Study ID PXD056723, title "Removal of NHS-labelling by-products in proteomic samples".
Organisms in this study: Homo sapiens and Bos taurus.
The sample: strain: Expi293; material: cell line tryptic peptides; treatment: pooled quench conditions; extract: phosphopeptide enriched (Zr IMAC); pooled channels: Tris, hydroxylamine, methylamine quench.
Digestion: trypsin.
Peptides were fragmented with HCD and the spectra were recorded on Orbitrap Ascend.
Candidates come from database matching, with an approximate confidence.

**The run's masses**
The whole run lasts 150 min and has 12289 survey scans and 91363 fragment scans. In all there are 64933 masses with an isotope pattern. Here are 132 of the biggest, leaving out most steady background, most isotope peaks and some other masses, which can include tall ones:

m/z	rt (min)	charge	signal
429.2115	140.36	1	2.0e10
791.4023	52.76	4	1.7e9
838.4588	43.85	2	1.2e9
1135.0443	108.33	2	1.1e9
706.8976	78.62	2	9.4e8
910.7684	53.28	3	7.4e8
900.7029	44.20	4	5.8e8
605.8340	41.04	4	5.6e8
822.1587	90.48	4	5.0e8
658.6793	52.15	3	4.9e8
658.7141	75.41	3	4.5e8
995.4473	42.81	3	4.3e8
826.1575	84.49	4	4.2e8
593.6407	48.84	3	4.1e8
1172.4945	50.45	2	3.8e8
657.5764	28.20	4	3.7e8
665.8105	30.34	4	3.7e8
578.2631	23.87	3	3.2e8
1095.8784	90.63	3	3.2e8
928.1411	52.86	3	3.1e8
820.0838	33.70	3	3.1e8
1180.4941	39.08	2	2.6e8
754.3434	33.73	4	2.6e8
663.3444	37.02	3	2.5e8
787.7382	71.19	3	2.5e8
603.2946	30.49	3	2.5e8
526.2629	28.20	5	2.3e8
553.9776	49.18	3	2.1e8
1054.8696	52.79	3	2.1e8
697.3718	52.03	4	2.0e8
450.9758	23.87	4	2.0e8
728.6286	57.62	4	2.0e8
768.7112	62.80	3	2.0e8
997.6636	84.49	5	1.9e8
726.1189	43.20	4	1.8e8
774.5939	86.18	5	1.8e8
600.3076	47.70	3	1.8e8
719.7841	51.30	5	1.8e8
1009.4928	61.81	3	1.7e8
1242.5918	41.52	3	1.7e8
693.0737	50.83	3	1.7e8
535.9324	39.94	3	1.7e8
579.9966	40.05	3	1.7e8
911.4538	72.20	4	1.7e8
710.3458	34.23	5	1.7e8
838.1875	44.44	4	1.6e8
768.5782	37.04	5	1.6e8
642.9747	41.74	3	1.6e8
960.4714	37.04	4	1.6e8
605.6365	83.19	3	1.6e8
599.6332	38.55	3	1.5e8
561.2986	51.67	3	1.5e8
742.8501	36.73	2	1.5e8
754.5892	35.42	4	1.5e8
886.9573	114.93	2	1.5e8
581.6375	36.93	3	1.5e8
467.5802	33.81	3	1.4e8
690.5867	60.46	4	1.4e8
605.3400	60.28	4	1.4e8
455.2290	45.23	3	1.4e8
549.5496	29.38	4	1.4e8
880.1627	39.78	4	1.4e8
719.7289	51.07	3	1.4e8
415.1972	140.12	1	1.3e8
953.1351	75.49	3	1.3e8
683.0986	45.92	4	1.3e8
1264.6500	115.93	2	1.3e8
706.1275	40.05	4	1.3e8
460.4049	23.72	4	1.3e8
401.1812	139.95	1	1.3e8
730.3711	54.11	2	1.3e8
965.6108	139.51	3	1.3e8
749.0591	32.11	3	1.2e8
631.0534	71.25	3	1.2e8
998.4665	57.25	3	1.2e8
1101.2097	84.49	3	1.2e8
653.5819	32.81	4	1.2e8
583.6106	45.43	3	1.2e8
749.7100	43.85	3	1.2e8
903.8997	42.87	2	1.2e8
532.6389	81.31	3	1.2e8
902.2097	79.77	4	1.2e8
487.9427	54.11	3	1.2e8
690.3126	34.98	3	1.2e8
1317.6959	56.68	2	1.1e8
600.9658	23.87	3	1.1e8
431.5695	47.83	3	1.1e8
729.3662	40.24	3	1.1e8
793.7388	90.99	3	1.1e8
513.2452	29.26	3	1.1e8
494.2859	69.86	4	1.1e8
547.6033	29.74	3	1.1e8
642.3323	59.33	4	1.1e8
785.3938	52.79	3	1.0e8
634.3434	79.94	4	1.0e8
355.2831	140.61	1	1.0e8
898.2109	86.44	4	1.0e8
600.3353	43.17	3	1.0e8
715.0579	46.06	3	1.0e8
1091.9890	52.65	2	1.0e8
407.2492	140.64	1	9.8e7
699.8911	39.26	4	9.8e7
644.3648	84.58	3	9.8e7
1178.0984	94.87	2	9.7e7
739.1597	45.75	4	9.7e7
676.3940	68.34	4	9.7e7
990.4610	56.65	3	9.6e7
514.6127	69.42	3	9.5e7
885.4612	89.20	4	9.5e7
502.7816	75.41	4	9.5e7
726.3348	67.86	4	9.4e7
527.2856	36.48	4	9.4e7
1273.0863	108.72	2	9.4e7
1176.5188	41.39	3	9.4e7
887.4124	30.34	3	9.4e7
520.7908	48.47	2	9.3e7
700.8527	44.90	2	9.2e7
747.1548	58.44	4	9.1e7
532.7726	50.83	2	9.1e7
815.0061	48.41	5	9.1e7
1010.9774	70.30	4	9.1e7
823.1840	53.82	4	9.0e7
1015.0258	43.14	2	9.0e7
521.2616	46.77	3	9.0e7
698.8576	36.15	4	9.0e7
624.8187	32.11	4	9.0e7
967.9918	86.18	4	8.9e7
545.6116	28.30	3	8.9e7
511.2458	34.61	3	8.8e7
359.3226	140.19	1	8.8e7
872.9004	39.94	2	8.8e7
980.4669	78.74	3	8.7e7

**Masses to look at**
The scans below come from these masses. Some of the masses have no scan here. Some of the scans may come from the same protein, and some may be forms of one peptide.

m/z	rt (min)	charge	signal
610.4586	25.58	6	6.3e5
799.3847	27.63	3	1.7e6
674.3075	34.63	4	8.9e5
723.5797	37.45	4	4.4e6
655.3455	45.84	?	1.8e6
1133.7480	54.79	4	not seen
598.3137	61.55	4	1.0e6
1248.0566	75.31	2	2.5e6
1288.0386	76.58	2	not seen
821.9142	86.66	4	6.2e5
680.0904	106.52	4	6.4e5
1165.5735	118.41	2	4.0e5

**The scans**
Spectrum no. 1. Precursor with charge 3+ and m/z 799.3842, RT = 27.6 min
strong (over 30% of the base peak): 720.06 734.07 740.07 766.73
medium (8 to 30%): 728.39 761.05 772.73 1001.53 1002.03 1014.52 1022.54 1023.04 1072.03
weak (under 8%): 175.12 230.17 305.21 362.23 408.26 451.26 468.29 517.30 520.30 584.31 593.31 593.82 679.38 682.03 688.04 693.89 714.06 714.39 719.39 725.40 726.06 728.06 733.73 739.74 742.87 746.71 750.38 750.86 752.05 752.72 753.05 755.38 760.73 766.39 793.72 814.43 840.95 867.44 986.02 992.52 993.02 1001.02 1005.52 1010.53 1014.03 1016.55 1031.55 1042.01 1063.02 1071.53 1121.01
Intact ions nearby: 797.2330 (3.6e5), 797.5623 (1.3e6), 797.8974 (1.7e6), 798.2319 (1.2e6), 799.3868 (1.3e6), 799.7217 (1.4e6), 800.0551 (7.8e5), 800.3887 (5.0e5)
Annotated peaks: 175.12 y1+ | 468.29 y4+ | 679.38 y6+ | 517.30 y9++ | 742.87 y13++ | 362.23 b1+ | 520.30 b3+ | 451.26 y4-NH3+ | 693.89 y13-H3PO4++ | 814.43 b7-H3PO4+ | 766.73 parent-H3PO4+++ | 305.21 intact tag
Call: [+304.2071]-GGTPAGS[+79.9663]ARGS[+79.9663]PTRPNPPVR, 85% / another sequence or form, 15%

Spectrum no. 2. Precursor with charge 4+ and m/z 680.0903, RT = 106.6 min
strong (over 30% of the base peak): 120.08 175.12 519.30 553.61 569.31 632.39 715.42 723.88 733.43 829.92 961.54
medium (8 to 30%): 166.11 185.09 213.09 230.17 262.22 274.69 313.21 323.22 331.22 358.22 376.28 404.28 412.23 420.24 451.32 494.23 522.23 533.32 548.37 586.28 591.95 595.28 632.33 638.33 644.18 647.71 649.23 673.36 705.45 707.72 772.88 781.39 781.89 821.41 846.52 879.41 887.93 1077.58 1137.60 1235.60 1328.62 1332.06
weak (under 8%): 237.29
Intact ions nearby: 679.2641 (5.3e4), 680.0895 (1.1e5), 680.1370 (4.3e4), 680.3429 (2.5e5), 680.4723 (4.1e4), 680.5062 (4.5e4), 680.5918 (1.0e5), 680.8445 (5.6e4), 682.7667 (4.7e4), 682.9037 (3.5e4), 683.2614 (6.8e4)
Annotated peaks: 175.12 y1+ | 331.22 y2+ | 166.11 y2++ | 1235.60 y10+ | 772.88 y13++ | 586.28 y15+++ | 404.28 b1+ | 519.30 b2+ | 632.39 b3+ | 733.43 b4+ | 846.52 b5+ | 961.54 b6+ | 313.21 y2-H2O+ | 1137.60 y10-H3PO4+ | 569.31 y10-H3PO4++ | 673.36 y12-H3PO4++ | 723.88 y13-H3PO4++ | 781.39 y14-H3PO4++ | 829.92 y15-H3PO4++ | 715.42 b4-H2O+ | 376.28 a1+ | 185.09 DP-CO internal | 213.09 DP internal | 358.22 LML internal | 522.23 PDTAH internal | 781.89 y14-H3PO4++ isotope
Call: [+304.2071]-VDLTLDPDTAHPALMLS[+79.9663]PDRR, 99%

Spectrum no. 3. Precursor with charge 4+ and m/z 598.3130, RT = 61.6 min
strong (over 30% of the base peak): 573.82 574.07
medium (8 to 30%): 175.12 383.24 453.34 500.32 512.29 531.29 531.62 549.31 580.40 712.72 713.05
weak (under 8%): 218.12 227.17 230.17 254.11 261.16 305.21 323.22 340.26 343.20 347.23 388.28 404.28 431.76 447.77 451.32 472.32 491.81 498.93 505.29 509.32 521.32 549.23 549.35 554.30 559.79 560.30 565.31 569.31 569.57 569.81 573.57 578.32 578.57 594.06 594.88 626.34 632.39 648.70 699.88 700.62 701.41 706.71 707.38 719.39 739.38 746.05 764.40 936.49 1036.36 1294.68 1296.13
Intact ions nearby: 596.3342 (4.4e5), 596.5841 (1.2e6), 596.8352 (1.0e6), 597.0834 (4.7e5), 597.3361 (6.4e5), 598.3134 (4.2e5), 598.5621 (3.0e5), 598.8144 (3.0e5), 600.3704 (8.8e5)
Annotated peaks: 175.12 y1+ | 472.32 y4+ | 383.24 y6++ | 447.77 y7++ | 512.29 y8++ | 626.34 y10++ | 531.29 y13+++ | 404.28 b1+ | 632.39 b3+ | 739.38 b16+++ | 701.41 b4-H3PO4+ | 699.88 b10-H3PO4++ | 764.40 b11-H3PO4++ | 573.82 parent-H3PO4++++ | 594.06 parent-NH3++++ | 305.21 intact tag | 531.62 y13+++ isotope | 574.07 parent-H3PO4++++ isotope
Call: [+304.2071]-VLDS[+79.9663]PSRLDEEHRLIAR, 90% / [+304.2071]-VLDSPS[+79.9663]RLDEEHRLIAR, 10%
The peaks do not settle the modification site.

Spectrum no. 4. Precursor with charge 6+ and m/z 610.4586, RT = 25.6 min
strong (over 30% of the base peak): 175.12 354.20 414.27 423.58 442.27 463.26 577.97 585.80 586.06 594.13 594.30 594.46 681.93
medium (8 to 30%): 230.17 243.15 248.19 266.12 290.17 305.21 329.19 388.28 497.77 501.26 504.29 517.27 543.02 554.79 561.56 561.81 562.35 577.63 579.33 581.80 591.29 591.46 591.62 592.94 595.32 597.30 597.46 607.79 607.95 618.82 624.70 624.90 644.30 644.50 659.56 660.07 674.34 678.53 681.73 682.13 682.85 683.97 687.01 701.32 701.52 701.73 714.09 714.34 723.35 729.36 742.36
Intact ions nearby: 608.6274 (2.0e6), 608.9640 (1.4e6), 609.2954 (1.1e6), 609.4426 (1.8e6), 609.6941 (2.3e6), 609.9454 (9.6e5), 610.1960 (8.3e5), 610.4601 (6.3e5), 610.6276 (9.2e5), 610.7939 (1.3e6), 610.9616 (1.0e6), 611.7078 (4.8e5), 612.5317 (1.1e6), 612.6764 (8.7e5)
Annotated peaks: 175.12 y1+ | 329.19 y3+ | 243.15 y4++ | 463.26 y8++ | 442.27 b1+ | 579.33 b2+ | 290.17 b2++ | 354.20 b3++ | 423.58 b5+++ | 504.29 b7+++ | 595.32 b10+++ | 687.01 b12+++ | 497.77 y9-H3PO4++ | 554.79 y10-H3PO4++ | 618.82 y11-H3PO4++ | 682.85 y12-H3PO4++ | 414.27 a1+ | 594.13 parent-H3PO4^6 | 305.21 intact tag | 594.30 parent-H3PO4^6 isotope | 594.46 parent-H3PO4^6 2nd isotope
Call: [+304.2071]-HHQEK[+304.2071]LEASDC[+57.0215]DHQQNS[+79.9663]PTLERPGR, 98%

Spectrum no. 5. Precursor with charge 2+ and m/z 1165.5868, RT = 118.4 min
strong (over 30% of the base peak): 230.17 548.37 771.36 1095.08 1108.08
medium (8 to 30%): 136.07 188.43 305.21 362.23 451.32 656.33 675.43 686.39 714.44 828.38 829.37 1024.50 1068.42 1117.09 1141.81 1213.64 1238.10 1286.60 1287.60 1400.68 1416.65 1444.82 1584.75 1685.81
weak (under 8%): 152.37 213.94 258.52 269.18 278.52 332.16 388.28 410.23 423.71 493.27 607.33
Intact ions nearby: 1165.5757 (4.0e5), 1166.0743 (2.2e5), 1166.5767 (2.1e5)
Annotated peaks: 451.32 y1+ | 548.37 y2+ | 362.23 b1+ | 493.27 b2+ | 656.33 b3+ | 771.36 b4+ | 828.38 b5+ | 1024.50 b7+ | 1286.60 b9+ | 136.07 imm Y | 305.21 intact tag
Call: [+304.2071]-GMYDGPVFDLTTT[+79.9663]PK[+304.2071], 55% / [+304.2071]-GMYDGPVFDLT[+79.9663]TTPK[+304.2071], 20% / [+304.2071]-GMYDGPVFDLTT[+79.9663]TPK[+304.2071], 15%
The peaks do not settle the modification site.

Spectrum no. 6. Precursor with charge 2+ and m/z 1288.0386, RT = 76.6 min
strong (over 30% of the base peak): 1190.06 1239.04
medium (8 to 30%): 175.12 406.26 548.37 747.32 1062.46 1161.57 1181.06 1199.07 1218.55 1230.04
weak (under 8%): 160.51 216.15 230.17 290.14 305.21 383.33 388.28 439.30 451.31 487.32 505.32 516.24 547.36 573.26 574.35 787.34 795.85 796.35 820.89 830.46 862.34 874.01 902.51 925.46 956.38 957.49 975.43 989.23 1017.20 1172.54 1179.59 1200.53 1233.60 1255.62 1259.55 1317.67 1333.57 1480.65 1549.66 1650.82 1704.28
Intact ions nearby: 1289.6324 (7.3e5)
Annotated peaks: 175.12 y1+ | 290.14 y2+ | 516.24 y4+ | 573.26 y5+ | 747.32 y7+ | 862.34 y8+ | 975.43 y9+ | 1062.46 y10+ | 1218.55 y12+ | 1333.57 y13+ | 1480.65 y14+ | 406.26 b1+ | 505.32 b2+ | 1200.53 y12-H2O+ | 1549.66 y15-H3PO4+ | 487.32 b2-H2O+ | 574.35 b3-H3PO4+ | 830.46 b5-H3PO4+ | 1259.55 b8-H3PO4+ | 1239.04 parent-H3PO4++ | 305.21 intact tag
Call: [+304.2071]-TVS[+79.9663]QQS[+79.9663]FDGVSLDSSGPEDR, 99%

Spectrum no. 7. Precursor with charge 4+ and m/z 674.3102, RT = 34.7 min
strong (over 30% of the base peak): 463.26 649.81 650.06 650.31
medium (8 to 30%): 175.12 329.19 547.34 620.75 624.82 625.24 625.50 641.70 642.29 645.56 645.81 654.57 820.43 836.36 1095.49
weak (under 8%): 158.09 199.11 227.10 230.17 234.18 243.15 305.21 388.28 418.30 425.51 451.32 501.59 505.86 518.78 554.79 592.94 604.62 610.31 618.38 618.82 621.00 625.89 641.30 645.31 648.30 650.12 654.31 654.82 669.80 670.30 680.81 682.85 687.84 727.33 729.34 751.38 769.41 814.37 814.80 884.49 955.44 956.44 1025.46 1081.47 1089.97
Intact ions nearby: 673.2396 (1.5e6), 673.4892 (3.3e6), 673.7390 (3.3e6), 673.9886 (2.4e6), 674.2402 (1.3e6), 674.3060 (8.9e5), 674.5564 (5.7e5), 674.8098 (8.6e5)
Against scan 4, this peptide measures about 963.50 Da lighter. Recurring here: scan 4's y1+, y3+, y4++ and y8++.
Annotated peaks: 175.12 y1+ | 329.19 y3+ | 243.15 y4++ | 463.26 y8++ | 418.30 b1+ | 547.34 b2+ | 618.38 b3+ | 820.43 b5+ | 1095.49 b7+ | 680.81 b9++ | 158.09 y1-NH3+ | 554.79 y10-H3PO4++ | 618.82 y11-H3PO4++ | 682.85 y12-H3PO4++ | 751.38 y13-H3PO4++ | 1025.46 y18-H3PO4++ | 1089.97 y19-H3PO4++ | 836.36 b12-H3PO4++ | 649.81 parent-H3PO4++++ | 669.80 parent-H2O++++ | 305.21 intact tag | 650.06 parent-H3PO4++++ isotope | 650.31 parent-H3PO4++++ 2nd isotope
Call: [+304.2071]-LEASDC[+57.0215]DHQQNS[+79.9663]PTLERPGR, 99%

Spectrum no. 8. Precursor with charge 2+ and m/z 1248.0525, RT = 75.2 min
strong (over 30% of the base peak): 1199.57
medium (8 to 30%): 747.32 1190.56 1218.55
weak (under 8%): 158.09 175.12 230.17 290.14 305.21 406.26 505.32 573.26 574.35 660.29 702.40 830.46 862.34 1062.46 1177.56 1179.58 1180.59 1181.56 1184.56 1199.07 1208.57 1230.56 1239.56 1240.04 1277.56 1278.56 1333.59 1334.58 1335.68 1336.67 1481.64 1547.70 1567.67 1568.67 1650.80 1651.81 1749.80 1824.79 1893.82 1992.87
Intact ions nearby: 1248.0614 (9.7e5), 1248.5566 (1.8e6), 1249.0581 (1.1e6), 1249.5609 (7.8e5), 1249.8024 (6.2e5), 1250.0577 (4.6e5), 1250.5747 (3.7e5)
Compared with scan 6, the neutral mass is about 79.97 Da lighter. The peaks in common include scan 6's b2+, y1+, y2+, y5+, y7+, y8+, y10+ and y12+.
Annotated peaks: 175.12 y1+ | 290.14 y2+ | 573.26 y5+ | 660.29 y6+ | 747.32 y7+ | 862.34 y8+ | 1062.46 y10+ | 1218.55 y12+ | 1567.67 y15+ | 406.26 b1+ | 505.32 b2+ | 1277.56 b8+ | 1334.58 b9+ | 158.09 y1-NH3+ | 574.35 b3-H3PO4+ | 702.40 b4-H3PO4+ | 830.46 b5-H3PO4+ | 1179.58 b8-H3PO4+ | 1335.68 b10-H3PO4+ | 1650.80 b13-H3PO4+ | 1199.07 parent-H3PO4++ | 305.21 intact tag | 1180.59 b8-H3PO4+ isotope | 1278.56 b8+ isotope | 1336.67 b10-H3PO4+ isotope | 1651.81 b13-H3PO4+ isotope
Call: [+304.2071]-TVS[+79.9663]QQSFDGVSLDSSGPEDR, 99%

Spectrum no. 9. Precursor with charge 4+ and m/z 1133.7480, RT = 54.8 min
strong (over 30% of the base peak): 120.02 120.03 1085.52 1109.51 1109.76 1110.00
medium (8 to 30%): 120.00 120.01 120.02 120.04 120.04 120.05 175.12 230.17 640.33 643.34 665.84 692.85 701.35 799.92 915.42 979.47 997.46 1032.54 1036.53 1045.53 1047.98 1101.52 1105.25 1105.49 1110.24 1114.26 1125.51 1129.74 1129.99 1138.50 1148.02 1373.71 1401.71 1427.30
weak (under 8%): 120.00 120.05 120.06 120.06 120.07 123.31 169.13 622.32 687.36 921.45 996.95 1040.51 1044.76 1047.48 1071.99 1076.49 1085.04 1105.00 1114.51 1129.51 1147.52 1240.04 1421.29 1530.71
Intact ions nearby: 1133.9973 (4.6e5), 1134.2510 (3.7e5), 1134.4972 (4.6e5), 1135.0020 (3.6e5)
Annotated peaks: 175.12 y1+ | 643.34 y8++ | 915.42 y13++ | 996.95 y14++ | 1047.48 y15++ | 1147.52 y17++ | 622.32 b10++ | 665.84 b11++ | 1401.71 b12+ | 701.35 b12++ | 921.45 b16++ | 1373.71 a12+ | 997.46 y14++ isotope | 1047.98 y15++ isotope | 1148.02 y17++ isotope
Call: [+304.2071]-REPGGWGAGASAPVEDDS[+79.9663]DAETYGEENDEQGNYSK[+304.2071]R, 85% / another sequence or form, 15%

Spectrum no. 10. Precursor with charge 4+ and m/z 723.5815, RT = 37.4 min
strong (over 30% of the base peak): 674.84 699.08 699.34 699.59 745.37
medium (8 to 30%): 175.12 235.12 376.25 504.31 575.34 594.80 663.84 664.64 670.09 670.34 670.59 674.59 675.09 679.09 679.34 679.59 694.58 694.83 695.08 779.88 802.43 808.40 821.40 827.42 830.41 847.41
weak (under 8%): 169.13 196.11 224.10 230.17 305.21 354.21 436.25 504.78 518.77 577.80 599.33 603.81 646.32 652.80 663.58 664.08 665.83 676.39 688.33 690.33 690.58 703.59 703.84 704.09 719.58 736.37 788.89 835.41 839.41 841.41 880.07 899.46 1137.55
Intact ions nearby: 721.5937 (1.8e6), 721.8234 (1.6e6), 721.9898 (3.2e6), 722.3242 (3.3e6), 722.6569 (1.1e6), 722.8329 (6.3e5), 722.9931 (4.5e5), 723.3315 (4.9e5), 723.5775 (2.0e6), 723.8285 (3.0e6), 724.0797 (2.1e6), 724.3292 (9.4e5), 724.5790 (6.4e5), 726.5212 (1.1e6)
Annotated peaks: 175.12 y1+ | 599.33 y5+ | 827.42 y7+ | 577.80 y11++ | 646.32 y12++ | 745.37 y14++ | 664.64 y18+++ | 376.25 b1+ | 504.31 b2+ | 575.34 b3+ | 676.39 b4+ | 354.21 y3-NH3+ | 1137.55 y11-NH3+ | 736.37 y14-H2O++ | 779.88 y15-H3PO4++ | 830.41 y16-H3PO4++ | 802.43 b6-H3PO4+ | 518.77 b8-H3PO4++ | 652.80 b10-H3PO4++ | 699.08 parent-H3PO4++++ | 305.21 intact tag | 699.34 parent-H3PO4++++ isotope | 699.59 parent-H3PO4++++ 2nd isotope
Call: [+304.2071]-AQATGS[+79.9663]PHTS[+79.9663]PTHGGGRPMPMPVR, 95%

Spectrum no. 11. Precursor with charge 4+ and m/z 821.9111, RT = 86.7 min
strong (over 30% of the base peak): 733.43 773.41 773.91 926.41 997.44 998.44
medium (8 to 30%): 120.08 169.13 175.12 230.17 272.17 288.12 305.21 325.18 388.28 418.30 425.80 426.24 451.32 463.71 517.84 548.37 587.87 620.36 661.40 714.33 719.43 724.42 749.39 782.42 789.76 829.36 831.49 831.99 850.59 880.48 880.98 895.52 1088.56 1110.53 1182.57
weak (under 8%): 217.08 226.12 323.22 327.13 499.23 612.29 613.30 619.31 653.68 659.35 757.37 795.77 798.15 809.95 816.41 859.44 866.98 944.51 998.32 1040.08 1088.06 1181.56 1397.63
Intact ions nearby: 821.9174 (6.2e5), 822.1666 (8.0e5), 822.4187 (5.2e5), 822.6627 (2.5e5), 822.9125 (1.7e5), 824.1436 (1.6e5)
Annotated peaks: 175.12 y1+ | 272.17 y2+ | 714.33 y6+ | 829.36 y7+ | 926.41 y8+ | 463.71 y8++ | 997.44 y9+ | 499.23 y9++ | 1110.53 y10+ | 1181.56 y11+ | 1397.63 y13+ | 418.30 b1+ | 850.59 b2+ | 425.80 b2++ | 517.84 b4++ | 782.42 b9++ | 880.48 b11++ | 944.51 b12++ | 1088.06 b15++ | 998.44 y19-NH3++ | 587.87 b6-H3PO4++ | 661.40 b7-H3PO4++ | 733.43 b9-H3PO4++ | 773.41 b9-H2O++ | 773.91 b9-NH3++ | 831.49 b11-H3PO4++ | 895.52 b12-H3PO4++ | 217.08 SE internal | 288.12 SEA internal | 325.18 PVQ internal | 612.29 PVQSEA internal | 120.08 imm F | 305.21 intact tag | 880.98 b11++ isotope | 1088.56 b15++ isotope | 1182.57 y11+ isotope
Call: [+304.2071]-LK[+304.2071]PSAS[+79.9663]FGSPVQSEALAPDSMSHPR, 75% / [+304.2071]-LK[+304.2071]PS[+79.9663]ASFGSPVQSEALAPDSMSHPR, 15% / [+304.2071]-LK[+304.2071]PSASFGS[+79.9663]PVQSEALAPDSMSHPR, 5%
The peaks do not settle the modification site.

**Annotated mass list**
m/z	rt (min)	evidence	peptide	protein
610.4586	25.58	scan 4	[+304.2071]-HHQEK[+304.2071]LEASDC[+57.0215]DHQQNS[+79.9663]PTLERPGR	NMNAT1
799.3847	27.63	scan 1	[+304.2071]-GGTPAGS[+79.9663]ARGS[+79.9663]PTRPNPPVR	DPYSL3 (or a close relative)
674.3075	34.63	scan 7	[+304.2071]-LEASDC[+57.0215]DHQQNS[+79.9663]PTLERPGR	NMNAT1
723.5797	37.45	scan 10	[+304.2071]-AQATGS[+79.9663]PHTS[+79.9663]PTHGGGRPMPMPVR	DTNB
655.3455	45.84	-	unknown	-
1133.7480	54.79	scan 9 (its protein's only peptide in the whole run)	[+304.2071]-REPGGWGAGASAPVEDDS[+79.9663]DAETYGEENDEQGNYSK[+304.2071]R	AVEN (rests on one peptide)
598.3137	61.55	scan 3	[+304.2071]-VLDS[+79.9663]PSRLDEEHRLIAR (site uncertain)	DTNB
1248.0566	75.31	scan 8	[+304.2071]-TVS[+79.9663]QQSFDGVSLDSSGPEDR	BLTP3A
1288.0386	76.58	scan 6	[+304.2071]-TVS[+79.9663]QQS[+79.9663]FDGVSLDSSGPEDR	BLTP3A
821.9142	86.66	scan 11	[+304.2071]-LK[+304.2071]PSAS[+79.9663]FGSPVQSEALAPDSMSHPR (site uncertain)	BLTP3A
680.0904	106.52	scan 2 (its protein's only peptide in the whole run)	[+304.2071]-VDLTLDPDTAHPALMLS[+79.9663]PDRR	TRIM41 (rests on one peptide)
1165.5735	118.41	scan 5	[+304.2071]-GMYDGPVFDLTTT[+79.9663]PK[+304.2071] (site uncertain)	DPYSL3 (or a close relative)

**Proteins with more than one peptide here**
- Scans 1 and 5: 2 peptides of Isoform LCRMP-4 of Dihydropyrimidinase-related protein 3 (DPYSL3, Q14195-2). These scans cover residues 611-645 of its 684 residues. Each could also come from a close relative.
- Scans 3 and 10: 2 peptides of Dystrobrevin beta (DTNB, O60941). These scans cover residues 391-407 and 526-549 of its 627 residues.
- Scans 4 and 7: 2 peptides of Nicotinamide/nicotinic acid mononucleotide adenylyltransferase 1 (NMNAT1, Q9HAN9). These scans cover residues 101-125 of its 279 residues.
- Scans 6, 8 and 11: 2 peptides of Bridge-like lipid transfer protein family member 3A (BLTP3A, Q6BDS2). These scans cover residues 750-774 and 1101-1120 of its 1440 residues.